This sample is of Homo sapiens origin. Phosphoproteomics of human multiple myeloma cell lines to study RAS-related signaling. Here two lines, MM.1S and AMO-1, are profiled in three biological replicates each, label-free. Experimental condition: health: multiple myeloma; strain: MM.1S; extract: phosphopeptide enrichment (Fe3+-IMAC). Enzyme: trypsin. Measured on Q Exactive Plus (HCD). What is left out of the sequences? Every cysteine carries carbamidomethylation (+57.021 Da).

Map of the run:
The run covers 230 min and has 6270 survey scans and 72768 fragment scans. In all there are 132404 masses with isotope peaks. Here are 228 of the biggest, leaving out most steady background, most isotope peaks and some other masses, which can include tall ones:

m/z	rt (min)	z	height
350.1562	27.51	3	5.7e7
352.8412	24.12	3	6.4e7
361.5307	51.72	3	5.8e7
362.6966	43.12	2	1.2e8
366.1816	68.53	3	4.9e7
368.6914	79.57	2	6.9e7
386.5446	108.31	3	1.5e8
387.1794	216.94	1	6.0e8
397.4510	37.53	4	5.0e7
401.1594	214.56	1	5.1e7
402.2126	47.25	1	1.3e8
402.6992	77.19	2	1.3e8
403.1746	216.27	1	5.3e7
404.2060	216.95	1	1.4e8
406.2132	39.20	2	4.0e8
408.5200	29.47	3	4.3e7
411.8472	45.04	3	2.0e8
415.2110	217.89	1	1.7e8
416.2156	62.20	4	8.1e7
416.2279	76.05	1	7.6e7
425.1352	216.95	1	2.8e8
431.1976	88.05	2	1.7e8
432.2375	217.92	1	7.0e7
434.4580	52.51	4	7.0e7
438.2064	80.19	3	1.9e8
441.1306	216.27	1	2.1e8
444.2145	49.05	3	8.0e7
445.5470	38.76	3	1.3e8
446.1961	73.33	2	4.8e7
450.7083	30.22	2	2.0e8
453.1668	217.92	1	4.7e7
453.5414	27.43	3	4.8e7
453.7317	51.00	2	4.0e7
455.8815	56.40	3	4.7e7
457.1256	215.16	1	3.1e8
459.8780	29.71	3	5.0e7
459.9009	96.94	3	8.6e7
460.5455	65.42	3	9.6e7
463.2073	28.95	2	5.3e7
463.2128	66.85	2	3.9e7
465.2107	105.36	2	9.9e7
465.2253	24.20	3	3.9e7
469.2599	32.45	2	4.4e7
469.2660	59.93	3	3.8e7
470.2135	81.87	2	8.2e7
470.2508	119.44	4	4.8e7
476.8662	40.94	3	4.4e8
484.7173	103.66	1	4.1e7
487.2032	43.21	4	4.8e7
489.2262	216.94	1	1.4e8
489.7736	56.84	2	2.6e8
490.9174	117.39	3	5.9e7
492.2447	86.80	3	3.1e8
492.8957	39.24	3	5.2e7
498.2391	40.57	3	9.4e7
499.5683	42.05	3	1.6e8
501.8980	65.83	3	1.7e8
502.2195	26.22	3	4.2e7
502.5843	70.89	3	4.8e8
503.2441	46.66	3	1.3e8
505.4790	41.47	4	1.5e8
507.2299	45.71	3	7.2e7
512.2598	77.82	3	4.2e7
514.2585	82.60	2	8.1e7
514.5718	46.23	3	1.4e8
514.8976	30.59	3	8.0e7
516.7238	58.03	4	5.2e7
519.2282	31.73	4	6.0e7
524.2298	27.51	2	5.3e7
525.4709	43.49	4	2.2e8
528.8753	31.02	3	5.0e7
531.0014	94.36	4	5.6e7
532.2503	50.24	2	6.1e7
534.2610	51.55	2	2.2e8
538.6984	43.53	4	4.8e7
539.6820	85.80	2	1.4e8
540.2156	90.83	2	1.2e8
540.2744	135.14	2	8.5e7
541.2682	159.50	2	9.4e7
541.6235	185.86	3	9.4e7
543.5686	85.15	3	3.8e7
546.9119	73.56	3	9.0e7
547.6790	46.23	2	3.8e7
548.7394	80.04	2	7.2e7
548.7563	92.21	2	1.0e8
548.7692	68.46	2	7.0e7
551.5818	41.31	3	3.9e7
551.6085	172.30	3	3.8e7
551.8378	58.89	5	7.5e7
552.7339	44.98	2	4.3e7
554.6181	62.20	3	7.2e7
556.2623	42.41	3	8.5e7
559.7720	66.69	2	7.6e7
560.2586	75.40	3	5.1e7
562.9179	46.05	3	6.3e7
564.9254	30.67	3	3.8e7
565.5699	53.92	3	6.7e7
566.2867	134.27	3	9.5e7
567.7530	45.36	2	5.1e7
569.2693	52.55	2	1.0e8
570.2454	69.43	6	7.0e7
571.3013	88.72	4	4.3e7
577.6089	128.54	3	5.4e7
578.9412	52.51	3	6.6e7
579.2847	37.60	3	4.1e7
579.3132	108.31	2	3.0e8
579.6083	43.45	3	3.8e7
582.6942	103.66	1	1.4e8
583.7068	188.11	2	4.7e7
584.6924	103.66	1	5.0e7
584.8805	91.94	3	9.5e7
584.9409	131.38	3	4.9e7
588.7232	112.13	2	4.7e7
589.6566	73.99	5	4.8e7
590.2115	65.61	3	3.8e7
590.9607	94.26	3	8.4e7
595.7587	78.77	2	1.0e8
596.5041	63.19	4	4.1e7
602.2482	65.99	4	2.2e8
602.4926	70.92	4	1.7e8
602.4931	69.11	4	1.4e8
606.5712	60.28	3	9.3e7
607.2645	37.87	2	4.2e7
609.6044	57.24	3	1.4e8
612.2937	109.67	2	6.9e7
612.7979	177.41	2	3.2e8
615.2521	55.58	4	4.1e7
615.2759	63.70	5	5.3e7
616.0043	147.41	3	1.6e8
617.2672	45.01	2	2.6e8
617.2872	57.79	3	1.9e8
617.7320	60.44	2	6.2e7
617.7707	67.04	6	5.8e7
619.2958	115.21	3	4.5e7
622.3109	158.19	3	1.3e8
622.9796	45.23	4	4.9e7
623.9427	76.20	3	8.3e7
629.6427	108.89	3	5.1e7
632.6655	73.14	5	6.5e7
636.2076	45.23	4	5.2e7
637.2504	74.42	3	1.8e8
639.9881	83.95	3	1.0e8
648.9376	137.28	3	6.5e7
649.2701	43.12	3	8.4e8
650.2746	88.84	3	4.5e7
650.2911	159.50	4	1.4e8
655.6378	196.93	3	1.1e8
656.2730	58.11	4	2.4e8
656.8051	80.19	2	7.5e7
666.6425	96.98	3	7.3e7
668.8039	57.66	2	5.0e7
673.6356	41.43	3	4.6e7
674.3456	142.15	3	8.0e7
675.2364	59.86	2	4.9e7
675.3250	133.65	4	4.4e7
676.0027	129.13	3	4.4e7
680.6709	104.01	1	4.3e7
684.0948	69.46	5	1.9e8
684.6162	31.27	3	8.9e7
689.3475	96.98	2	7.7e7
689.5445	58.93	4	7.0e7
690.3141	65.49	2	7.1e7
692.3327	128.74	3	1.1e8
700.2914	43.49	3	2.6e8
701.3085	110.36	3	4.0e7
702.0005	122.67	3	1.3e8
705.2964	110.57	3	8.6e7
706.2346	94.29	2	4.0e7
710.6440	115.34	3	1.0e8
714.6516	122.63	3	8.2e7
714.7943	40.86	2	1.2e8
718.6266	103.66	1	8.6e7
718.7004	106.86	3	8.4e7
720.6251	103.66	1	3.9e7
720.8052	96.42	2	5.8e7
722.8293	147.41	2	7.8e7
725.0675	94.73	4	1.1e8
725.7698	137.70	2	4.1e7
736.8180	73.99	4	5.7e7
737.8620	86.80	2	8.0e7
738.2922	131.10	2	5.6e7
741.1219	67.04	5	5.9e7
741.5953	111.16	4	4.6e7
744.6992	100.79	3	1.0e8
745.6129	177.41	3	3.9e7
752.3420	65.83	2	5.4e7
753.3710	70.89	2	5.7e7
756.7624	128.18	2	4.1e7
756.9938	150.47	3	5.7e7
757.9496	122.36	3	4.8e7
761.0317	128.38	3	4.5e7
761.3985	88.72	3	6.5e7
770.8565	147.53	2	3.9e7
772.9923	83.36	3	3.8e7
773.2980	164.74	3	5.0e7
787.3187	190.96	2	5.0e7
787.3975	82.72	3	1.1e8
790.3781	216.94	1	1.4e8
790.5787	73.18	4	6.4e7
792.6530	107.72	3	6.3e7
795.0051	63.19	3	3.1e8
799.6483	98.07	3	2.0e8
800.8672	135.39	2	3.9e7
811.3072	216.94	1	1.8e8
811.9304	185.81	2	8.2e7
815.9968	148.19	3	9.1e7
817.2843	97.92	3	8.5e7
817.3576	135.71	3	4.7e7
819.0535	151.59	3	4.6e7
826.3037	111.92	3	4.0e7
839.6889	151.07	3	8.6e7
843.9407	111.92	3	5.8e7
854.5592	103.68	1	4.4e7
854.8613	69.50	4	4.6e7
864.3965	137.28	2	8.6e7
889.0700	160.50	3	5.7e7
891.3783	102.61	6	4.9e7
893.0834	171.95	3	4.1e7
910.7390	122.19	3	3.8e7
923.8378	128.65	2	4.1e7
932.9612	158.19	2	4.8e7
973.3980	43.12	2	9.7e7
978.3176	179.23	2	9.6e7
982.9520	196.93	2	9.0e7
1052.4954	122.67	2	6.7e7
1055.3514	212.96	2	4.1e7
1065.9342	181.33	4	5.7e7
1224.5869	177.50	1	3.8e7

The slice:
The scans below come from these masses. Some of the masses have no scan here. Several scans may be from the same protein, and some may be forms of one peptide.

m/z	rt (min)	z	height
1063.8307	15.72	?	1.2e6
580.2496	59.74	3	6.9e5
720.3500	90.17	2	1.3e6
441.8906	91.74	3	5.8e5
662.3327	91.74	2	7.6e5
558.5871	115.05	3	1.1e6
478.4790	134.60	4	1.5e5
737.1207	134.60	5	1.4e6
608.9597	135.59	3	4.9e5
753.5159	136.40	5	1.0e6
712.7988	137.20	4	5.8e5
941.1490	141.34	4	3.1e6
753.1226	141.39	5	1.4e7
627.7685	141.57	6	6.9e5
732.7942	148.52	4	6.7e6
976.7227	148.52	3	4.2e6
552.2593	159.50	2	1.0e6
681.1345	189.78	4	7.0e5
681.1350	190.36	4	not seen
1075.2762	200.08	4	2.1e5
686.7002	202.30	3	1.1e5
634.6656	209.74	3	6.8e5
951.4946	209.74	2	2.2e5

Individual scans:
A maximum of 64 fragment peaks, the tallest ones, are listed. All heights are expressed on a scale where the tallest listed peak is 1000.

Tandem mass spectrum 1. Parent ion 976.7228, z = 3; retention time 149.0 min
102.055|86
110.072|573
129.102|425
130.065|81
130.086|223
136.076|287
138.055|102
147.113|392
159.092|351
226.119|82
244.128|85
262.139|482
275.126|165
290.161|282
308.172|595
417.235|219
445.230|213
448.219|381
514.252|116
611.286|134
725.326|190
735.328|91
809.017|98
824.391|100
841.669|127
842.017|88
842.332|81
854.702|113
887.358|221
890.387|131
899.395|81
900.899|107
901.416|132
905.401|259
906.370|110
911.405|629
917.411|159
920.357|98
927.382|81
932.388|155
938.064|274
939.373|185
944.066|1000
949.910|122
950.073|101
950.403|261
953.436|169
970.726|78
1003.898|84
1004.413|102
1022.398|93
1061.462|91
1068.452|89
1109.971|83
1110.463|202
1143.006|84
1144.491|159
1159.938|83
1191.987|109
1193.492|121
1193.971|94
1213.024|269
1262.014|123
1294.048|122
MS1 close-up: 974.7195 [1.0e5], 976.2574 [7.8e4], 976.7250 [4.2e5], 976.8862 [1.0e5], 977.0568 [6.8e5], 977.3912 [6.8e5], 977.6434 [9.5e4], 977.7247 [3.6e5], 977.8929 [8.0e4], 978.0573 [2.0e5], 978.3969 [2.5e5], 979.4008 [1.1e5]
Explained peaks:
147.11  y1 +K
262.14  y2 +D
448.22  y3 +W
611.29  y4 +Y
725.33  y5 +N
824.39  y6 +V
953.44  y7 +E
1068.45  y8 +D
949.91  y15++
308.17  b3 +IGH
445.23  b4 +H
129.10  y1-H2O
130.09  y1-NH3
244.13  y2-H2O
1262.01  y21-H3PO4++
290.16  b3-H2O
514.25  b5-H2O
932.39  b9-H3PO4
939.37  b17-H3PO4++
1003.90  b18-H3PO4++
1110.46  b20-H3PO4++
1191.99  b21-H3PO4++
417.24  a4
944.07  prec-H3PO4+++
970.73  prec-H2O+++
275.13  internal HH
102.06  imm(E)
110.07  imm(H)
136.08  imm(Y)
159.09  imm(W)
950.40  y15++ isotope
Interpretation: IGHHSTS[+79.9663]DDSSAYRS[+79.9663]VDEVNYWDK [20%] or IGHHS[+79.9663]TSDDSSAYRS[+79.9663]VDEVNYWDK [15%] or IGHHSTS[+79.9663]DDSS[+79.9663]AYRSVDEVNYWDK [10%] or IGHHSTS[+79.9663]DDS[+79.9663]SAYRSVDEVNYWDK [10%]
Localization is not certain.
From: 2-oxoisovalerate dehydrogenase subunit alpha, mitochondrial (BCKDHA, P12694), if the peptide is right

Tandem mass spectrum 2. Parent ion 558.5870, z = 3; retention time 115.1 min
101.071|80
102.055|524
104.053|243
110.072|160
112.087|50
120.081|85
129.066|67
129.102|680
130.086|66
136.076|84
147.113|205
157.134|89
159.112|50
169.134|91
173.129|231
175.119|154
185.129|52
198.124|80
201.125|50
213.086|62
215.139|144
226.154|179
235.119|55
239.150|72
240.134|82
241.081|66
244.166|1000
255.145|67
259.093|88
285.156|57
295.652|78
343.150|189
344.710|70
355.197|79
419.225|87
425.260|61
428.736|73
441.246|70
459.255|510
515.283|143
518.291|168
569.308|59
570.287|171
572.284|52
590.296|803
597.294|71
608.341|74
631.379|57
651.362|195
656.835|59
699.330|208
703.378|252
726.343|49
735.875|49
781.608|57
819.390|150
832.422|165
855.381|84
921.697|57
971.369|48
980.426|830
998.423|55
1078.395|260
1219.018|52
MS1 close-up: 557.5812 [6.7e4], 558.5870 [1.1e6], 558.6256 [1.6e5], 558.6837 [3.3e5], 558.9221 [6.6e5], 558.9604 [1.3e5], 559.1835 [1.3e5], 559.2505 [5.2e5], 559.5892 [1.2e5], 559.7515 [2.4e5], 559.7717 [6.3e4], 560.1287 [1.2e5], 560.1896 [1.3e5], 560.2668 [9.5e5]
Explained peaks:
147.11  y1 +K
244.17  y2 +P
459.26  y4 +SQ
590.30  y5 +M
295.65  y5++
703.38  y6 +I
832.42  y7 +E
971.37  b9
129.10  y1-H2O
130.09  y1-NH3
226.15  y2-H2O
355.20  y3-NH3
441.25  y4-H2O
572.28  y5-H2O
101.07  imm(Q)
102.06  imm(E)
104.05  imm(M)
Interpretation: SSSKGS[+79.9663]VEEIMSQPK [40%] or SS[+79.9663]SKGSVEEIMSQPK [20%] or SSS[+79.9663]KGSVEEIMSQPK [15%] or S[+79.9663]SSKGSVEEIMSQPK [15%]
Localization is not certain.
From: Testis-expressed protein 2 (TEX2, Q8IWB9)

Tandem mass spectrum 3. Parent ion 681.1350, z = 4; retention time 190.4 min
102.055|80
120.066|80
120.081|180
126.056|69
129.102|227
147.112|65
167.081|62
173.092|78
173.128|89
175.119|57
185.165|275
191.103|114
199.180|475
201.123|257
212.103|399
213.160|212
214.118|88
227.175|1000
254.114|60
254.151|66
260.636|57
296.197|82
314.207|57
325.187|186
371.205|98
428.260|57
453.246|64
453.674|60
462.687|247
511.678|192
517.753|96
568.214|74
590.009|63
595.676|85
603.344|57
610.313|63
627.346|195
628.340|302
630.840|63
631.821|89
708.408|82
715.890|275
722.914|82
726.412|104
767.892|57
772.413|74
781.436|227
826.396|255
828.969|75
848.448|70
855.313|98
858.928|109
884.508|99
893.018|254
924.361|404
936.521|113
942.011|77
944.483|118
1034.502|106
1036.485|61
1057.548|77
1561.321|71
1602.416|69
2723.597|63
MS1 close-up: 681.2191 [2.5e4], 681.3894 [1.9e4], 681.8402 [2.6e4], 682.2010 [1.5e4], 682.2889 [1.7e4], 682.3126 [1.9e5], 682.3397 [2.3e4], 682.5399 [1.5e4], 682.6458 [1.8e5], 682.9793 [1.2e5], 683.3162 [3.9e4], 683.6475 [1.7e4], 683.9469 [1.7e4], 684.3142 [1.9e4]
Explained peaks:
147.11  y1 +K
371.21  y3 +SH
1034.50  y8
517.75  y8++
630.84  y10++ +LL
715.89  y12++ +AV
942.01  y16++
628.34  y16+++
201.12  b2 +VT
314.21  b3 +I
627.35  b7
726.41  b8 +V
129.10  y1-H2O
936.52  y8-H3PO4
893.02  y16-H3PO4++
296.20  b3-H2O
610.31  b7-NH3
708.41  b8-H2O
173.13  a2
214.12  internal GGV
325.19  internal LPN
453.25  internal PNIQ
102.06  imm(E)
Interpretation: VTIAQGGVLPNIQAVLLPKKT[+79.9663]ESHK [75%] or VTIAQGGVLPNIQAVLLPKKTES[+79.9663]HK [10%]
Localization is not certain.
From: Histone H2A type 2-C (H2AC20, Q16777) (or a close relative)

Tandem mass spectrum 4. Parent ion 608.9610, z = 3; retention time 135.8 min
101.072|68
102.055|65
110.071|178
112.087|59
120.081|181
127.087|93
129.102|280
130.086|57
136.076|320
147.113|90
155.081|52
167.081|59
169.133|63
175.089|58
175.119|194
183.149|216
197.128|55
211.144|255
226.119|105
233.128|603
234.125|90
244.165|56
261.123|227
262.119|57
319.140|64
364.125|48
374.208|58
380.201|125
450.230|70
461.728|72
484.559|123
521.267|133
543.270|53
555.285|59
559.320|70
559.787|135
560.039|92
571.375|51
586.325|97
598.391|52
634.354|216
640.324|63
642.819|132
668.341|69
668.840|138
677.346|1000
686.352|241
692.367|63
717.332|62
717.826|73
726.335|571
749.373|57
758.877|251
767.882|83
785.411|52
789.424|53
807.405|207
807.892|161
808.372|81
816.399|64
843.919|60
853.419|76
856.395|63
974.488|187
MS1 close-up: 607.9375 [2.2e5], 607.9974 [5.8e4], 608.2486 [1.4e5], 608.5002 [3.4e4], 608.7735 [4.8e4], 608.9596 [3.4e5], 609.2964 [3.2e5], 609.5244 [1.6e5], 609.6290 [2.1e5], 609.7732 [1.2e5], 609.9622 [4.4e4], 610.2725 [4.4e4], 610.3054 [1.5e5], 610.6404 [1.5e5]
Explained peaks:
175.12  y1 +R
450.23  y4 +STS
521.27  y5 +A
634.35  y6 +L
749.37  y7 +D
974.49  y9 +PQ
726.34  y13++
484.56  y13+++
856.40  y15++ +PY
211.14  b2 +IP
374.21  b3 +Y
677.35  y13-H3PO4++
717.33  y13-H2O++
717.83  y13-NH3++
758.88  y14-H3PO4++
807.41  y15-H3PO4++
183.15  a2
127.09  internal PG-CO
155.08  internal PG
226.12  internal PQ
233.13  internal PY-CO
261.12  internal PY
101.07  imm(Q)
112.09  imm(R-NH3)
136.08  imm(Y)
Interpretation: IPYPGRS[+79.9663]PQDLASTSR [99%]
From: Chromobox protein homolog 8 (CBX8, Q9HC52)

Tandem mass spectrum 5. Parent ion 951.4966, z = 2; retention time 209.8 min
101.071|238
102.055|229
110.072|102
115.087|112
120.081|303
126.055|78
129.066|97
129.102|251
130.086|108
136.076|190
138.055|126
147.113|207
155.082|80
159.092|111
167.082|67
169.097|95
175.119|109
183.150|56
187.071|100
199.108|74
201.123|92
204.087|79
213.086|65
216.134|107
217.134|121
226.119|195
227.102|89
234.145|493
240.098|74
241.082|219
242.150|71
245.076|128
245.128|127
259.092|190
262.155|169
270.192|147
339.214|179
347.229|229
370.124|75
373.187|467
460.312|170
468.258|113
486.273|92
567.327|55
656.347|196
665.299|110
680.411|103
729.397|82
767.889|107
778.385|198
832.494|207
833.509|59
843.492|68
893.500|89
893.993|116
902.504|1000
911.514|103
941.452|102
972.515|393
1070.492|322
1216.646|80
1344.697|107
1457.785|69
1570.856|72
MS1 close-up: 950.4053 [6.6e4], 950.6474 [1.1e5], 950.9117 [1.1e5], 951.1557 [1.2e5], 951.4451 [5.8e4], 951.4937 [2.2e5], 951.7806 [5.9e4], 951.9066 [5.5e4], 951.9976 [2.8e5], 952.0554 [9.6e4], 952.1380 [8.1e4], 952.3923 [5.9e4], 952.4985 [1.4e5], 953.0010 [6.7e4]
Explained peaks:
147.11  y1 +K
234.15  y2 +S
347.23  y3 +L
460.31  y4 +L
832.49  y7 +PFQ
270.19  b2 +RL
665.30  b5 +S[+79.9663]EV
778.39  b6 +I
941.45  b7 +Y
1070.49  b8 +E
129.10  y1-H2O
130.09  y1-NH3
216.13  y2-H2O
339.21  b3-H3PO4
468.26  b4-H3PO4
567.33  b5-H3PO4
680.41  b6-H3PO4
972.52  b8-H3PO4
1216.65  b10-H3PO4
1344.70  b11-H3PO4
1457.79  b12-H3PO4
729.40  b12-H3PO4++
1570.86  b13-H3PO4
902.50  prec-H3PO4++
199.11  internal EP-CO
201.12  internal LS
217.13  internal PF-CO
227.10  internal EP
242.15  internal QL
245.13  internal PF
373.19  internal PFQ
486.27  internal PFQL
101.07  imm(Q)
102.06  imm(E)
120.08  imm(F)
136.08  imm(Y)
Interpretation: RLS[+79.9663]EVIYEPFQLLSK [99%]
From: Testis-expressed protein 2 (TEX2, Q8IWB9)

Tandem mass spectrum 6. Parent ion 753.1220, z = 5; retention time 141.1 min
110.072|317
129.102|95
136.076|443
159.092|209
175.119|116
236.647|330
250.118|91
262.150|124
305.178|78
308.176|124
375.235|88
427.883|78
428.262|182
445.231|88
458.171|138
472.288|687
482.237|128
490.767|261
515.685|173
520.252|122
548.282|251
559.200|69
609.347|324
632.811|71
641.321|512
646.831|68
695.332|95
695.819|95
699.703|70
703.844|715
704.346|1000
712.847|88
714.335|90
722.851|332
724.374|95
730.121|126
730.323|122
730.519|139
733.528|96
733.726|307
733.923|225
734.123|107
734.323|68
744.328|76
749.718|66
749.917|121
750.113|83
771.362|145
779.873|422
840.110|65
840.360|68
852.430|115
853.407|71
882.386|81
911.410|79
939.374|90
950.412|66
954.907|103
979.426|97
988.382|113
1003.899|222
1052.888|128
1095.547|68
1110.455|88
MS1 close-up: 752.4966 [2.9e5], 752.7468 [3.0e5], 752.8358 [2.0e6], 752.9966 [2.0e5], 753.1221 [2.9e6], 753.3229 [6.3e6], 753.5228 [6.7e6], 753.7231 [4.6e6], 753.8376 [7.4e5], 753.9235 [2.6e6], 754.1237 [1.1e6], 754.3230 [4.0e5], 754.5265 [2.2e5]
Explained peaks:
175.12  y1 +R
262.15  y2 +S
375.24  y3 +I
472.29  y4 +P
236.65  y4++
609.35  y5 +H
305.18  y5++
724.37  y6 +D
852.43  y7 +Q
490.77  y8++ +K
1095.55  y9 +D
548.28  y9++
641.32  y10++ +W
427.88  y10+++
722.85  y11++ +Y
482.24  y11+++
779.87  y12++ +N
520.25  y12+++
911.41  y22+++
445.23  b4
458.17  b8++
515.69  b9++ +D
559.20  b10++ +S
1052.89  b18++
632.81  y10-NH3++
714.34  y11-NH3++
771.36  y12-NH3++
939.37  b17-H3PO4++
1003.90  b18-H3PO4++
1110.46  b20-H3PO4++
733.53  prec-H3PO4^5
749.72  prec-NH3^5
110.07  imm(H)
136.08  imm(Y)
159.09  imm(W)
733.73  prec-H3PO4^5 isotope
733.92  prec-H3PO4^5 2nd isotope
734.12  prec-H3PO4^5 3rd isotope
749.92  prec-NH3^5 isotope
750.11  prec-NH3^5 2nd isotope
Interpretation: IGHHS[+79.9663]TSDDSSAYRS[+79.9663]VDEVNYWDKQDHPISR [15%] or IGHHS[+79.9663]TSDDSS[+79.9663]AYRSVDEVNYWDKQDHPISR [10%] or IGHHSTS[+79.9663]DDSSAYRS[+79.9663]VDEVNYWDKQDHPISR [10%] or IGHHSTS[+79.9663]DDSS[+79.9663]AYRSVDEVNYWDKQDHPISR [10%]
Localization is not certain.
From: 2-oxoisovalerate dehydrogenase subunit alpha, mitochondrial (BCKDHA, P12694), if the peptide is right

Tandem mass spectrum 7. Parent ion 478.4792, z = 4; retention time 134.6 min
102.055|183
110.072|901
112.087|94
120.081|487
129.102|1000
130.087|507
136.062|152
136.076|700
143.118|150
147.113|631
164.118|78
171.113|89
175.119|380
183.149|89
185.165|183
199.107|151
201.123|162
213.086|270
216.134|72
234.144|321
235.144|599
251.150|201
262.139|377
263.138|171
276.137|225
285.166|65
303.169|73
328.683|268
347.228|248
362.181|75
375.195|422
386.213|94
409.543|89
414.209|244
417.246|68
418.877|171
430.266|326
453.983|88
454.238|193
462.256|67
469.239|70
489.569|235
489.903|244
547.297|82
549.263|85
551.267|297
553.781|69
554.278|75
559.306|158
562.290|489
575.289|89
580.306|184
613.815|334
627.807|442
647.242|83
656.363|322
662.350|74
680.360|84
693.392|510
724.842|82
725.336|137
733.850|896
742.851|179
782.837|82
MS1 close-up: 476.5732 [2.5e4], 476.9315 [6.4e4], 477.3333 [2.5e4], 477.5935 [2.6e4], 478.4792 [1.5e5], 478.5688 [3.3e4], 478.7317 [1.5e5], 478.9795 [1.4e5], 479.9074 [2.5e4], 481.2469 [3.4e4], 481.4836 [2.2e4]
Explained peaks:
147.11  y1 +K
234.14  y2 +S
347.23  y3 +L
462.26  y4 +D
559.31  y5 +P
285.17  b2 +RQ
414.21  b3 +E
551.27  b4 +H
276.14  b4++
303.17  b7+++ +LSR
782.84  b12++
129.10  y1-H2O
130.09  y1-NH3
216.13  y2-H2O
575.29  y10-H3PO4++
562.29  b9-H3PO4++
627.81  b10-H3PO4++
733.85  b12-H3PO4++
386.21  a3
453.98  prec-H3PO4++++
201.12  internal LS
213.09  internal PD
251.15  internal HL
102.06  imm(E)
110.07  imm(H)
112.09  imm(R-NH3)
120.08  imm(F)
Interpretation: RQEHLSRFS[+79.9663]MPDLSK [55%] or RQEHLS[+79.9663]RFSMPDLSK [40%]
Localization is not certain.
From: Prickle-like protein 2 (PRICKLE2, Q7Z3G6)

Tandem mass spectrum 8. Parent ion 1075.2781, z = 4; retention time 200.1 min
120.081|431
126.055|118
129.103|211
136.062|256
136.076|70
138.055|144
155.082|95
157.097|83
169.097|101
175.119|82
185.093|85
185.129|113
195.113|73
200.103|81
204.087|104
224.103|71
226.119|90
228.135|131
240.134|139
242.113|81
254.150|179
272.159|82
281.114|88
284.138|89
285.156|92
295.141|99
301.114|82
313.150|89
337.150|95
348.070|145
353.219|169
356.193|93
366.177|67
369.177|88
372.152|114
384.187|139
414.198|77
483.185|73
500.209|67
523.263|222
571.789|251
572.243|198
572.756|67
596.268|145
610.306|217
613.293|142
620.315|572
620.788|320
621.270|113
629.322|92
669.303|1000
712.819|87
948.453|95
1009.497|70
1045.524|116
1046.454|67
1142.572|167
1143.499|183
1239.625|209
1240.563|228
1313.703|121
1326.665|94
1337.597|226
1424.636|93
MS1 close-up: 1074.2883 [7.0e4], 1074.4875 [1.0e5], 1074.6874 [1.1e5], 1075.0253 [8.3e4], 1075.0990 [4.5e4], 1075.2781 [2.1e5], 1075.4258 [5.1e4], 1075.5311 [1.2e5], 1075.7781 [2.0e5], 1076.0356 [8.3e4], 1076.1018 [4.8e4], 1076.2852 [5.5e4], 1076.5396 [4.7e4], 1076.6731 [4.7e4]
Explained peaks:
175.12  y1 +R
610.31  y5
1046.45  y9
1143.50  y10 +P
572.24  y10++
1240.56  y11 +P
620.79  y11++
1337.60  y12 +P
669.30  y12++
1424.64  y13 +S
712.82  y13++
228.14  b2 +IN
285.16  b3 +G
414.20  b4 +E
613.29  b6 +AQ
1009.50  b9 +PWL
948.45  y9-H3PO4
1045.52  y10-H3PO4
523.26  y10-H3PO4++
1142.57  y11-H3PO4
571.79  y11-H3PO4++
1239.63  y12-H3PO4
620.32  y12-H3PO4++
1326.67  y13-H3PO4
596.27  b6-NH3
157.10  internal SP-CO
185.09  internal SP
195.11  internal PP
200.10  internal AQ
226.12  internal QP
284.14  internal PW
301.11  internal NGE
372.15  internal NGEA
120.08  imm(F)
Interpretation: INGEAQPWLSTSTEGLKIPMTPTSSFVSPPPPTAS[+79.9663]PHSNR with an M+1 precursor [80%] or INGEAQPWLSTSTEGLKIPMTPTSSFVSPPPPT[+79.9663]ASPHSNR with an M+1 precursor [10%]
Localization is not certain.
From: Interferon regulatory factor 2-binding protein 2 (IRF2BP2, Q7Z5L9)

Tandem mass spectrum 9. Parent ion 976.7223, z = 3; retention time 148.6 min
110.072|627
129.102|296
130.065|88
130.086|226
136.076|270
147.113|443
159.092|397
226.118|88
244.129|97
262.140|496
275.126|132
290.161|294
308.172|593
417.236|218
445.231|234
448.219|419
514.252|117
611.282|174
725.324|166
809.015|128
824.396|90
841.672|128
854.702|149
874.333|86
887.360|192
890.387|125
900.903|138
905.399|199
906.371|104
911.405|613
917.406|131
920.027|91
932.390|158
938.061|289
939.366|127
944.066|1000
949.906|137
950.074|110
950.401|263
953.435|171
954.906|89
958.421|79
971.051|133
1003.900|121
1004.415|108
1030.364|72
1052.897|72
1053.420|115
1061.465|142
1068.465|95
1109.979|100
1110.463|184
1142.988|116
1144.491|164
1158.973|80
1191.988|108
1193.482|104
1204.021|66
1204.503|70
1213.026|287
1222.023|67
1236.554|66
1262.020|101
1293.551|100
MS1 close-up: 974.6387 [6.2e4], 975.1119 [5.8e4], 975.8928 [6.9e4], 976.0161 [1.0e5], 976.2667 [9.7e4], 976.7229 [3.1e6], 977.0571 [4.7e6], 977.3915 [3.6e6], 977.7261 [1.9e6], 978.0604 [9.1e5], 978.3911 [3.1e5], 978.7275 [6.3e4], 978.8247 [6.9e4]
Explained peaks:
147.11  y1 +K
262.14  y2 +D
448.22  y3 +W
611.28  y4 +Y
725.32  y5 +N
824.40  y6 +V
953.44  y7 +E
1068.47  y8 +D
949.91  y15++
1158.97  y19++
874.33  y21+++ +HS[+79.9663]
308.17  b3 +IGH
445.23  b4 +H
1030.36  b9
129.10  y1-H2O
130.09  y1-NH3
244.13  y2-H2O
1236.55  y10-H3PO4
958.42  y16-H3PO4++
1109.98  y19-H3PO4++
1193.48  y20-H3PO4++
1262.02  y21-H3PO4++
290.16  b3-H2O
514.25  b5-H3PO4
932.39  b9-H3PO4
1003.90  b18-H3PO4++
1110.46  b20-H3PO4++
1191.99  b21-H3PO4++
417.24  a4
944.07  prec-H3PO4+++
971.05  prec-NH3+++
275.13  internal HH
110.07  imm(H)
136.08  imm(Y)
159.09  imm(W)
950.40  y15++ isotope
Interpretation: IGHHS[+79.9663]TSDDSSAYRS[+79.9663]VDEVNYWDK [55%] or IGHHS[+79.9663]TSDDSS[+79.9663]AYRSVDEVNYWDK [15%] or IGHHS[+79.9663]TSDDS[+79.9663]SAYRSVDEVNYWDK [10%] or IGHHSTS[+79.9663]DDSSAYRS[+79.9663]VDEVNYWDK [10%]
Localization is not certain.
From: 2-oxoisovalerate dehydrogenase subunit alpha, mitochondrial (BCKDHA, P12694)

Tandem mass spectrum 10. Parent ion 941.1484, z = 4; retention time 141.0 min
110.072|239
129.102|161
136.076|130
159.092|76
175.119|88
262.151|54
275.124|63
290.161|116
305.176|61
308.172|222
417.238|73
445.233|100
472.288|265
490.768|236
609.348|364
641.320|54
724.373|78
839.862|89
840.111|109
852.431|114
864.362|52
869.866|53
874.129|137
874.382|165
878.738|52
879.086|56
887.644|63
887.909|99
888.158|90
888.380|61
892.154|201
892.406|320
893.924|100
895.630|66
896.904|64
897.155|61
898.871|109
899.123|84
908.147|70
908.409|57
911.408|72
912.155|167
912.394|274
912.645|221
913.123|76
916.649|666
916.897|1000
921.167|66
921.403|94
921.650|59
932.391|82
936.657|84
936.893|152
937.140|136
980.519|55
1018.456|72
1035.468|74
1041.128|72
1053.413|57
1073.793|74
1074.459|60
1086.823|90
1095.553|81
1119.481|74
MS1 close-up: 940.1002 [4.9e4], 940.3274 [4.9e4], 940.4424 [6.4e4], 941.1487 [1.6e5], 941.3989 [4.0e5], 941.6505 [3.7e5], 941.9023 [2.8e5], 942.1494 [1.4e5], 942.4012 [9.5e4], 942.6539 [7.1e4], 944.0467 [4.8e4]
Explained peaks:
175.12  y1 +R
262.15  y2 +S
472.29  y4 +PI
609.35  y5 +H
305.18  y5++
724.37  y6 +D
852.43  y7 +Q
980.52  y8 +K
490.77  y8++
1095.55  y9 +D
641.32  y10++ +W
893.92  y14++
911.41  y22+++
308.17  b3 +IGH
445.23  b4 +H
290.16  b3-H2O
932.39  b9-H3PO4
417.24  a4
916.65  prec-H3PO4++++
936.89  prec-NH3++++
275.12  internal HH
110.07  imm(H)
136.08  imm(Y)
159.09  imm(W)
916.90  prec-H3PO4++++ isotope
937.14  prec-NH3++++ isotope
Interpretation: IGHHSTS[+79.9663]DDS[+79.9663]SAYRSVDEVNYWDKQDHPISR [10%] or IGHHSTS[+79.9663]DDSS[+79.9663]AYRSVDEVNYWDKQDHPISR [10%] or IGHHSTS[+79.9663]DDSSAYRS[+79.9663]VDEVNYWDKQDHPISR [10%] or IGHHS[+79.9663]TSDDS[+79.9663]SAYRSVDEVNYWDKQDHPISR [5%]
Localization is not certain.
From: 2-oxoisovalerate dehydrogenase subunit alpha, mitochondrial (BCKDHA, P12694), if the peptide is right

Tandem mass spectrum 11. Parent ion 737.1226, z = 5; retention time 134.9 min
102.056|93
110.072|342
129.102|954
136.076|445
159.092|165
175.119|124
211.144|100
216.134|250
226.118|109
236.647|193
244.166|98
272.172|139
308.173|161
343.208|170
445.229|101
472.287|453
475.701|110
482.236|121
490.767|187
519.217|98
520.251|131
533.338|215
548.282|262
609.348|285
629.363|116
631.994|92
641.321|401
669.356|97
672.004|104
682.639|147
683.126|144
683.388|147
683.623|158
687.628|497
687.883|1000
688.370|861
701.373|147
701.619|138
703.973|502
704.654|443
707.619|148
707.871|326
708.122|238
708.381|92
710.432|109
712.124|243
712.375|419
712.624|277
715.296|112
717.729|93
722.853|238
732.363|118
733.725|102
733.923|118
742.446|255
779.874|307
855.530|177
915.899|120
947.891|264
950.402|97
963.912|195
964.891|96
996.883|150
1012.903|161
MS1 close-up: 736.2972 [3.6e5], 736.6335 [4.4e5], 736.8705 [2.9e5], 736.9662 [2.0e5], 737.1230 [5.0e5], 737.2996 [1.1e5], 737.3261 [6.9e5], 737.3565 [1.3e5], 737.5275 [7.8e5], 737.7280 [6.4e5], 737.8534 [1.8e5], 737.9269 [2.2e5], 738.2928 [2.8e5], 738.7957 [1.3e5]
Explained peaks:
175.12  y1 +R
472.29  y4 +PIS
236.65  y4++
609.35  y5 +H
490.77  y8++ +KQD
548.28  y9++ +D
641.32  y10++ +W
722.85  y11++ +Y
482.24  y11+++
779.87  y12++ +N
520.25  y12+++
308.17  b3 +IGH
445.23  b4 +H
950.40  b9
475.70  b9++
519.22  b10++ +S
1012.90  b18++
963.91  b18-H3PO4++
733.73  prec-NH3^5
102.06  imm(E)
110.07  imm(H)
136.08  imm(Y)
159.09  imm(W)
733.92  prec-NH3^5 isotope
Interpretation: IGHHSTSDDSSAYRS[+79.9663]VDEVNYWDKQDHPISR [35%] or IGHHSTSDDSS[+79.9663]AYRSVDEVNYWDKQDHPISR [35%] or IGHHSTSDDS[+79.9663]SAYRSVDEVNYWDKQDHPISR [15%]
Localization is not certain.
From: 2-oxoisovalerate dehydrogenase subunit alpha, mitochondrial (BCKDHA, P12694)

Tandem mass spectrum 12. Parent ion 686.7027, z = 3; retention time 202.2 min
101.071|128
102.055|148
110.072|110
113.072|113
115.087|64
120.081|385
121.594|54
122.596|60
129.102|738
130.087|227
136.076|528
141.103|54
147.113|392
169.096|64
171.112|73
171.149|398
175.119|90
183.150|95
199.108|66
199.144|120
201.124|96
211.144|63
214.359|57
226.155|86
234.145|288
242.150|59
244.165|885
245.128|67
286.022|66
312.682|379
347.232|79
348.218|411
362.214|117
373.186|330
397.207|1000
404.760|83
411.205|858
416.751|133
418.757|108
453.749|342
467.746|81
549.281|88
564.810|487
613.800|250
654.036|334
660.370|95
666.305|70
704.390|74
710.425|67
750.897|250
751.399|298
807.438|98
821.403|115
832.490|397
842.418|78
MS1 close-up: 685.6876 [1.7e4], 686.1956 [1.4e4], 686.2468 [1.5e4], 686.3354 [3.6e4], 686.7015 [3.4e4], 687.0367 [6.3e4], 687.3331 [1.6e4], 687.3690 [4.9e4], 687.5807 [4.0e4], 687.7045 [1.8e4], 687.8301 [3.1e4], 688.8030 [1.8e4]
Compared with scan 5, this peptide measures about 156.11 Da heavier. Shared peaks include scan 5's y1, y2, y3 and y7. Moved by the same mass: scan 5's b5 to 821.40 (b6 here).
Explained peaks:
147.11  y1 +K
234.15  y2 +S
347.23  y3 +L
832.49  y7
416.75  y7++
821.40  b6
411.21  b6++
467.75  b7++ +I
549.28  b8++ +Y
613.80  b9++ +E
129.10  y1-H2O
130.09  y1-NH3
660.37  y11-NH3++
312.68  b5-H3PO4++
362.21  b6-H3PO4++
418.76  b7-H3PO4++
564.81  b9-H3PO4++
750.90  b12-H3PO4++
807.44  b13-H3PO4++
654.04  prec-H3PO4+++
201.12  internal LS
242.15  internal QL
245.13  internal PF
373.19  internal PFQ
101.07  imm(Q)
102.06  imm(E)
120.08  imm(F)
136.08  imm(Y)
751.40  b12-H3PO4++ isotope
Interpretation: RRLS[+79.9663]EVIYEPFQLLSK [90%]
From: Testis-expressed protein 2 (TEX2, Q8IWB9)

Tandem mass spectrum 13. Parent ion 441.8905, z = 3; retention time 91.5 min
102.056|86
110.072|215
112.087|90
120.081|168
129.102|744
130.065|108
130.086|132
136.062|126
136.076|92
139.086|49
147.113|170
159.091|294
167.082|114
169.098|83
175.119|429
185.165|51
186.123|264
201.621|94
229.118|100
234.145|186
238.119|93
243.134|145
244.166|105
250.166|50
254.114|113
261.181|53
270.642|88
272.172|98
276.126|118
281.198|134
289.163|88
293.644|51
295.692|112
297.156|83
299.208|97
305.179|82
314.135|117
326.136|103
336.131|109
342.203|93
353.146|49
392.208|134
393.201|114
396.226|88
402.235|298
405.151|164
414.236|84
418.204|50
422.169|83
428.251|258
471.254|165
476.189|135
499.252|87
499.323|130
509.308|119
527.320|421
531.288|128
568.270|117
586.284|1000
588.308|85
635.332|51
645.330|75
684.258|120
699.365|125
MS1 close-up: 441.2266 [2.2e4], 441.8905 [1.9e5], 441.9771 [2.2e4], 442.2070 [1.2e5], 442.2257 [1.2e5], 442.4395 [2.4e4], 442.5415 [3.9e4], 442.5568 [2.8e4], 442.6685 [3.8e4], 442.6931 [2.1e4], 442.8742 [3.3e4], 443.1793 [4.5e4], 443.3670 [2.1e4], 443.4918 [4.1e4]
Explained peaks:
147.11  y1 +K
234.15  y2 +S
305.18  y3 +A
402.24  y4 +P
201.62  y4++
684.26  y6 +DS[+79.9663]
186.12  b2 +GK
299.21  b3 +I
428.25  b4 +E
527.32  b5 +V
129.10  y1-H2O
130.09  y1-NH3
471.25  y5-H3PO4
586.28  y6-H3PO4
293.64  y6-H3PO4++
699.37  y7-H3PO4
169.10  b2-NH3
281.20  b3-H2O
509.31  b5-H2O
499.32  a5
342.20  internal IEV
102.06  imm(E)
Interpretation: GKIEVLDS[+79.9663]PASK [99%]
From: NOP protein chaperone 1 (NOPCHAP1, Q8N5I9)

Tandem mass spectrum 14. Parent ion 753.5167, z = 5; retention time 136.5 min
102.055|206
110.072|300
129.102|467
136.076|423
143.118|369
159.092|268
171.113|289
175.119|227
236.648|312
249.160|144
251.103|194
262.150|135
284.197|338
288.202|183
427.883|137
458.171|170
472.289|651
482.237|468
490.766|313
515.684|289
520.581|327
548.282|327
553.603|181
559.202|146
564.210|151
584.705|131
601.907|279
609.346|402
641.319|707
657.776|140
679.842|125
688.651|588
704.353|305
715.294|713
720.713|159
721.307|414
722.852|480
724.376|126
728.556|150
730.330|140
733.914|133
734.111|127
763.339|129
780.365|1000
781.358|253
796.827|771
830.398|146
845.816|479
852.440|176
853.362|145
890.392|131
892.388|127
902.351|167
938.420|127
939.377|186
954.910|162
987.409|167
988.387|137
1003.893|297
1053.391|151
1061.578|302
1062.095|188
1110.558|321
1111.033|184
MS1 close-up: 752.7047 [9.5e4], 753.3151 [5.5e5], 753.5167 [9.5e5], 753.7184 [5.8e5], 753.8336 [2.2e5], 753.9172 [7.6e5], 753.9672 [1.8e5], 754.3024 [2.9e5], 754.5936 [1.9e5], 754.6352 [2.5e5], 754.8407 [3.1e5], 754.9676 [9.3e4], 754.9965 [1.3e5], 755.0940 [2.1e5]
Explained peaks:
175.12  y1 +R
262.15  y2 +S
472.29  y4 +PI
236.65  y4++
609.35  y5 +H
724.38  y6 +D
852.44  y7 +Q
490.77  y8++ +K
548.28  y9++ +D
641.32  y10++ +W
427.88  y10+++
722.85  y11++ +Y
482.24  y11+++
780.37  y12++ +N[+0.9840]
520.58  y12+++
553.60  y13+++ +V
171.11  b2 +IG
458.17  b8++
515.68  b9++ +D
559.20  b10++ +S
939.38  b17-H3PO4++
1003.89  b18-H3PO4++
143.12  a2
102.06  imm(E)
110.07  imm(H)
136.08  imm(Y)
159.09  imm(W)
Interpretation: IGHHST[+79.9663]SDDSS[+79.9663]AYRSVDEVN[+0.9840]YWDKQDHPISR with an M+1 precursor [80%]
From: 2-oxoisovalerate dehydrogenase subunit alpha, mitochondrial (BCKDHA, P12694), if the peptide is right

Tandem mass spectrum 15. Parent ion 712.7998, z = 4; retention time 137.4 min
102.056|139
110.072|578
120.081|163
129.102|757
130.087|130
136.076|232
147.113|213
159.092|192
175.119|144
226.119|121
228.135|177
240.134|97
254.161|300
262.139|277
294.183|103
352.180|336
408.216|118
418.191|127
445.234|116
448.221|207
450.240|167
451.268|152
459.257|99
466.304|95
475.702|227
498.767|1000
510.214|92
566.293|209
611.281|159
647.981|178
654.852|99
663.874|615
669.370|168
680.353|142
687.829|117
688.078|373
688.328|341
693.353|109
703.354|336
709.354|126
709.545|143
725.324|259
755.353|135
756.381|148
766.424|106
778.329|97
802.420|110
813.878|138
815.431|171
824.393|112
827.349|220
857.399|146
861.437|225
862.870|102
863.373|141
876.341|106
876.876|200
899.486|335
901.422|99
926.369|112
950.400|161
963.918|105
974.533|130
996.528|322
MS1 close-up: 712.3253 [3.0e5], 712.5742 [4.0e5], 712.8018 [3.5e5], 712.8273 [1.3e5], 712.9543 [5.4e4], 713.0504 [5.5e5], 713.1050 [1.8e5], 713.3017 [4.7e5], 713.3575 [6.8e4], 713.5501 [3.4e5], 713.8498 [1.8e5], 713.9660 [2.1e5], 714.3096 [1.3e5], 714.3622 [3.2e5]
Explained peaks:
147.11  y1 +K
262.14  y2 +D
448.22  y3 +W
611.28  y4 +Y
725.32  y5 +N
824.39  y6 +V
827.35  y12++
862.87  y13++ +A
445.23  b4
418.19  b8++
950.40  b9 +D
475.70  b9++
129.10  y1-H2O
130.09  y1-NH3
813.88  y13-H3PO4++
857.40  y14-H3PO4++
510.21  b10-H2O++
963.92  b18-H3PO4++
102.06  imm(E)
110.07  imm(H)
136.08  imm(Y)
159.09  imm(W)
863.37  y13++ isotope
Interpretation: IGHHSTSDDSSAYRS[+79.9663]VDEVNYWDK [95%]
From: 2-oxoisovalerate dehydrogenase subunit alpha, mitochondrial (BCKDHA, P12694)

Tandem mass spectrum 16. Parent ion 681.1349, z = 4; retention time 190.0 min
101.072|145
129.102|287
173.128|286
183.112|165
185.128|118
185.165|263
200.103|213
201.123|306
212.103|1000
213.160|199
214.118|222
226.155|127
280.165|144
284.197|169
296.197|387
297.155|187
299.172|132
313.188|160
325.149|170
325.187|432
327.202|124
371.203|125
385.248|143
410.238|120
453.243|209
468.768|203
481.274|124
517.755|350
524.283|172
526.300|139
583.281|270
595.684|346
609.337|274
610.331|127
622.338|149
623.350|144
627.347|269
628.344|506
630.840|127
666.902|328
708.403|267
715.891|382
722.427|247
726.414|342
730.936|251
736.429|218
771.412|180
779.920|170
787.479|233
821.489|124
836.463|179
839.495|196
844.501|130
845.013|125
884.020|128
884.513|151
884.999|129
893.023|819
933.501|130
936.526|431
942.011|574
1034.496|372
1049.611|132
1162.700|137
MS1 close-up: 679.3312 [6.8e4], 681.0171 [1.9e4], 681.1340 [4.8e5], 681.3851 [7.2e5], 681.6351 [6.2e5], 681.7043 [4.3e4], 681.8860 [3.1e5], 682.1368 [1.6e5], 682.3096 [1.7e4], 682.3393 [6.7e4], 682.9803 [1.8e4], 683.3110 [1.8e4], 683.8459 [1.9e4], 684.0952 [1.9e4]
Explained peaks:
371.20  y3 +SHK
1034.50  y8
517.76  y8++
630.84  y10++ +LL
715.89  y12++ +AV
779.92  y13++ +Q
836.46  y14++ +I
942.01  y16++ +PN
628.34  y16+++
201.12  b2 +VT
385.25  b4 +IA
627.35  b7 +QGG
726.41  b8 +V
839.50  b9 +L
129.10  y1-H2O
583.28  y5-H3PO4
936.53  y8-H3PO4
468.77  y8-H3PO4++
1049.61  y9-H3PO4
1162.70  y10-H3PO4
666.90  y12-H3PO4++
730.94  y13-H3PO4++
771.41  y13-NH3++
787.48  y14-H3PO4++
844.50  y15-H3PO4++
893.02  y16-H3PO4++
933.50  y16-NH3++
183.11  b2-H2O
296.20  b3-H2O
609.34  b7-H2O
708.40  b8-H2O
821.49  b9-H2O
173.13  a2
185.13  internal IA
185.17  internal VL-CO
200.10  internal AQ
212.10  internal PN
213.16  internal VL
214.12  internal GGV
226.16  internal PK
284.20  internal AVL
299.17  internal QAV
313.19  internal IAQ
325.19  internal LPN
327.20  internal GGVL
453.24  internal PNIQ
524.28  internal PNIQA
623.35  internal PNIQAV
101.07  imm(Q)
Interpretation: VTIAQGGVLPNIQAVLLPKKT[+79.9663]ESHK [80%] or VTIAQGGVLPNIQAVLLPKKTES[+79.9663]HK [15%]
Localization is not certain.
From: Histone H2A type 2-C (H2AC20, Q16777) (or a close relative)

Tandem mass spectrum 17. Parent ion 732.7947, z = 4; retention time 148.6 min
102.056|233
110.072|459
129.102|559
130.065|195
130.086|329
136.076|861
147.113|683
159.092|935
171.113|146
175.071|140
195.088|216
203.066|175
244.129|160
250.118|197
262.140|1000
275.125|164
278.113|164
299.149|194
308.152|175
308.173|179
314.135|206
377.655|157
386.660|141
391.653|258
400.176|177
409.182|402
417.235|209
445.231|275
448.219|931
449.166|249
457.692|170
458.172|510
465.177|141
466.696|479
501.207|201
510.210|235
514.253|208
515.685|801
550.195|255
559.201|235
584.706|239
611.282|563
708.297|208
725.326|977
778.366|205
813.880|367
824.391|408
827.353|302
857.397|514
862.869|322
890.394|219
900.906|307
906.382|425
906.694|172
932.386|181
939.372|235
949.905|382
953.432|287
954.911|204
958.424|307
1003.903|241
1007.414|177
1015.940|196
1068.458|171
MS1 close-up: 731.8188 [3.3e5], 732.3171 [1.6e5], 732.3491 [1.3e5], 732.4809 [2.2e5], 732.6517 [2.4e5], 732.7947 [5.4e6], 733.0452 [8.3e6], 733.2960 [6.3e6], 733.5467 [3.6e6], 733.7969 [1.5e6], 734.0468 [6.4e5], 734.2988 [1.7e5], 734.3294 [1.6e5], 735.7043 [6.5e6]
Relative to scan 15, the neutral mass is about 79.98 Da heavier. Recurring here: that scan's y1, y2, y3, y4, y5, y6, y12++ and y13++. Moved by the same mass, divided by the ion's charge: that scan's b8++ to 458.17, b9++ to 515.69.
Explained peaks:
147.11  y1 +K
262.14  y2 +D
448.22  y3 +W
611.28  y4 +Y
725.33  y5 +N
824.39  y6 +V
953.43  y7 +E
1068.46  y8 +D
827.35  y12++
862.87  y13++ +A
906.38  y14++ +S
949.91  y15++ +S
1007.41  y16++ +D
171.11  b2 +IG
308.17  b3 +H
445.23  b4 +H
458.17  b8++
515.69  b9++ +D
559.20  b10++ +S
129.10  y1-H2O
130.09  y1-NH3
244.13  y2-H2O
778.37  y12-H3PO4++
813.88  y13-H3PO4++
857.40  y14-H3PO4++
900.91  y15-H3PO4++
958.42  y16-H3PO4++
1015.94  y17-H3PO4++
514.25  b5-H3PO4
308.15  b6-H3PO4++
391.65  b7-H2O++
409.18  b8-H3PO4++
449.17  b8-H2O++
932.39  b9-H3PO4
466.70  b9-H3PO4++
510.21  b10-H3PO4++
550.20  b10-H2O++
939.37  b17-H3PO4++
1003.90  b18-H3PO4++
417.24  a4
708.30  prec-H3PO4++++
175.07  internal SS
195.09  internal GH
203.07  internal SD
250.12  internal NY-CO
275.13  internal HH
278.11  internal NY
465.18  internal YWD
102.06  imm(E)
110.07  imm(H)
136.08  imm(Y)
159.09  imm(W)
Interpretation: IGHHS[+79.9663]TSDDSSAYRS[+79.9663]VDEVNYWDK [60%] or IGHHST[+79.9663]SDDSSAYRS[+79.9663]VDEVNYWDK [20%] or IGHHSTS[+79.9663]DDSSAYRS[+79.9663]VDEVNYWDK [15%]
Localization is not certain.
From: 2-oxoisovalerate dehydrogenase subunit alpha, mitochondrial (BCKDHA, P12694)

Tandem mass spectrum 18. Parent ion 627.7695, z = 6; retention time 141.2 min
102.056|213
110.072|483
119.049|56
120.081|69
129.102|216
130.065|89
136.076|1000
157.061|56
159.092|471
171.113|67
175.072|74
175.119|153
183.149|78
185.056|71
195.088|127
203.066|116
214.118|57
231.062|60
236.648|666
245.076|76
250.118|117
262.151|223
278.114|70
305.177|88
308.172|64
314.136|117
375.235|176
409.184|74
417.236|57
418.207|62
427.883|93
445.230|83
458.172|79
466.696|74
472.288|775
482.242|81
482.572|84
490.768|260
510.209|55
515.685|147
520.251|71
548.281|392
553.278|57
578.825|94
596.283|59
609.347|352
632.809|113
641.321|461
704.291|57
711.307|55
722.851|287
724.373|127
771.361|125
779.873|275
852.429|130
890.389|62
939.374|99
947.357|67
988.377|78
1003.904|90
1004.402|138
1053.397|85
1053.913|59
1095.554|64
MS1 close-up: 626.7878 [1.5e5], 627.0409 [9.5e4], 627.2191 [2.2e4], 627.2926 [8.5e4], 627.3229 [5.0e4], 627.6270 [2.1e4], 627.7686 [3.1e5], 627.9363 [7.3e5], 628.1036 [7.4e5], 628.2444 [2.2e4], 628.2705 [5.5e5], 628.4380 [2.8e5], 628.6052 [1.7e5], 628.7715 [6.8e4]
Explained peaks:
175.12  y1 +R
262.15  y2 +S
375.24  y3 +I
472.29  y4 +P
236.65  y4++
609.35  y5 +H
305.18  y5++
724.37  y6 +D
852.43  y7 +Q
490.77  y8++ +K
1095.55  y9 +D
548.28  y9++
641.32  y10++ +W
427.88  y10+++
722.85  y11++ +Y
482.24  y11+++
779.87  y12++ +N
520.25  y12+++
553.28  y13+++ +V
596.28  y14+++ +E
171.11  b2 +IG
308.17  b3 +H
445.23  b4 +H
458.17  b8++
515.69  b9++ +D
418.21  y7-NH3++
632.81  y10-NH3++
771.36  y12-NH3++
409.18  b8-H3PO4++
466.70  b9-H3PO4++
510.21  b10-H3PO4++
939.37  b17-H3PO4++
1003.90  b18-H3PO4++
417.24  a4
157.06  internal SS-H2O
175.07  internal SS
185.06  internal SD-H2O
195.09  internal GH
203.07  internal SD
214.12  internal VN
231.06  internal DD
245.08  internal DE
250.12  internal NY-CO
278.11  internal NY
102.06  imm(E)
110.07  imm(H)
136.08  imm(Y)
159.09  imm(W)
482.57  y11+++ isotope
1004.40  b18-H3PO4++ isotope
Interpretation: IGHHS[+79.9663]TSDDSSAYRS[+79.9663]VDEVNYWDKQDHPISR [20%] or IGHHS[+79.9663]TSDDSS[+79.9663]AYRSVDEVNYWDKQDHPISR [15%] or IGHHSTS[+79.9663]DDSSAYRS[+79.9663]VDEVNYWDKQDHPISR [10%] or IGHHSTS[+79.9663]DDSS[+79.9663]AYRSVDEVNYWDKQDHPISR [10%]
Localization is not certain.
From: 2-oxoisovalerate dehydrogenase subunit alpha, mitochondrial (BCKDHA, P12694), if the peptide is right

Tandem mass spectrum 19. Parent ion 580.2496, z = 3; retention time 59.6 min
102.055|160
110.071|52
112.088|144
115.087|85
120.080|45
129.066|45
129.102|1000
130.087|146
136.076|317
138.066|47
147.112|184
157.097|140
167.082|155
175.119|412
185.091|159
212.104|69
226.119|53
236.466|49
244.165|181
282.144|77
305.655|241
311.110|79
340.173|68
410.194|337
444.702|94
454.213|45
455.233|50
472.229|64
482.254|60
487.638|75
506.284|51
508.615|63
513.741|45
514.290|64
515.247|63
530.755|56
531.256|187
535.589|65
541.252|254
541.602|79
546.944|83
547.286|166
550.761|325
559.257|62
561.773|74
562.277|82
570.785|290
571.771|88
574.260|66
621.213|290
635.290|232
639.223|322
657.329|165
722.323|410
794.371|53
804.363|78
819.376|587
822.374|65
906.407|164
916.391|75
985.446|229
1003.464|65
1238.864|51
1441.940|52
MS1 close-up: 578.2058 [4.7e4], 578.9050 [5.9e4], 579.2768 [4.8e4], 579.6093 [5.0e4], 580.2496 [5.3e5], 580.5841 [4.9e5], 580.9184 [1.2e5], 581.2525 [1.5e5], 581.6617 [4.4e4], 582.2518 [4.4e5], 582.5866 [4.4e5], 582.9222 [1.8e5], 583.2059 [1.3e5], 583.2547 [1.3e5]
Explained peaks:
175.12  y1 +R
635.29  y5
722.32  y6 +S
819.38  y7 +P
410.19  y7++
906.41  y8 +S
1003.46  y9 +P
550.76  y10++ +P
639.22  b5
444.70  y8-H2O++
985.45  y9-H2O
340.17  b3-H3PO4
454.21  b4-H3PO4
541.25  b5-H3PO4
621.21  b5-H2O
311.11  b5-H2O++
822.37  b8-H3PO4
157.10  internal SP-CO
167.08  internal SP-H2O
185.09  internal SP
282.14  internal SPP
112.09  imm(R-NH3)
Interpretation: RNS[+79.9663]NSPPSPSSMNQR [60%] or RNSNS[+79.9663]PPSPSSMNQR [35%]
Localization is not certain.
From: Interferon regulatory factor 2-binding protein 2 (IRF2BP2, Q7Z5L9)

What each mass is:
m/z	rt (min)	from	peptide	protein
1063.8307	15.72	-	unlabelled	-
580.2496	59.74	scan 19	RNS[+79.9663]NSPPSPSSMNQR (site uncertain)	IRF2BP2
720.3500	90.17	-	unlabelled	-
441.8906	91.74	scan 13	GKIEVLDS[+79.9663]PASK	NOPCHAP1
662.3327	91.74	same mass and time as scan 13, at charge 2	GKIEVLDS[+79.9663]PASK	NOPCHAP1
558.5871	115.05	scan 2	SSSKGS[+79.9663]VEEIMSQPK (site uncertain)	TEX2
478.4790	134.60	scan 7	RQEHLSRFS[+79.9663]MPDLSK (site uncertain)	PRICKLE2
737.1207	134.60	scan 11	IGHHSTSDDSSAYRS[+79.9663]VDEVNYWDKQDHPISR (site uncertain)	BCKDHA
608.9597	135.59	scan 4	IPYPGRS[+79.9663]PQDLASTSR	CBX8
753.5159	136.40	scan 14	IGHHST[+79.9663]SDDSS[+79.9663]AYRSVDEVN[+0.9840]YWDKQDHPISR with an M+1 precursor (uncertain)	BCKDHA, if the peptide is right
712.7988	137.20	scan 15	IGHHSTSDDSSAYRS[+79.9663]VDEVNYWDK	BCKDHA
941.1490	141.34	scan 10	IGHHSTS[+79.9663]DDS[+79.9663]SAYRSVDEVNYWDKQDHPISR (only a guess)	BCKDHA, if the peptide is right
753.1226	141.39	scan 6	IGHHS[+79.9663]TSDDSSAYRS[+79.9663]VDEVNYWDKQDHPISR (only a guess)	BCKDHA, if the peptide is right
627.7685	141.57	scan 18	IGHHS[+79.9663]TSDDSSAYRS[+79.9663]VDEVNYWDKQDHPISR (only a guess)	BCKDHA, if the peptide is right
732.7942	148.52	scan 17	IGHHS[+79.9663]TSDDSSAYRS[+79.9663]VDEVNYWDK (site uncertain)	BCKDHA
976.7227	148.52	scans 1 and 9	IGHHS[+79.9663]TSDDSSAYRS[+79.9663]VDEVNYWDK (site uncertain)	BCKDHA
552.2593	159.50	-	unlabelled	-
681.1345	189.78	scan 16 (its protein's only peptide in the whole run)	VTIAQGGVLPNIQAVLLPKKT[+79.9663]ESHK (site uncertain)	H2AC20 (or a close relative) (rests on one peptide)
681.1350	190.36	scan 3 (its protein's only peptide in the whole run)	VTIAQGGVLPNIQAVLLPKKT[+79.9663]ESHK (site uncertain)	H2AC20 (or a close relative) (rests on one peptide)
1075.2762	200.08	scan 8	INGEAQPWLSTSTEGLKIPMTPTSSFVSPPPPTAS[+79.9663]PHSNR with an M+1 precursor (site uncertain)	IRF2BP2
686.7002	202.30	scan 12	RRLS[+79.9663]EVIYEPFQLLSK	TEX2
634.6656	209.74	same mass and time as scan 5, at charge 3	RLS[+79.9663]EVIYEPFQLLSK	TEX2
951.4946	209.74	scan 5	RLS[+79.9663]EVIYEPFQLLSK	TEX2

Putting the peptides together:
- Scans 2, 5 and 12: 3 peptides of Testis-expressed protein 2 (TEX2, Q8IWB9). These scans cover residues 292-307 and 746-760 of its 1127 residues.
- Scans 8 and 19: 2 peptides of Interferon regulatory factor 2-binding protein 2 (IRF2BP2, Q7Z5L9). These scans cover residues 372-411 and 453-467 of its 587 residues.
- Scans 9, 11, 15 and 17: 2 peptides of 2-oxoisovalerate dehydrogenase subunit alpha, mitochondrial (BCKDHA, P12694). These scans cover residues 333-363 of its 445 residues. Scans 1, 6, 10, 14 and 18 may belong here too.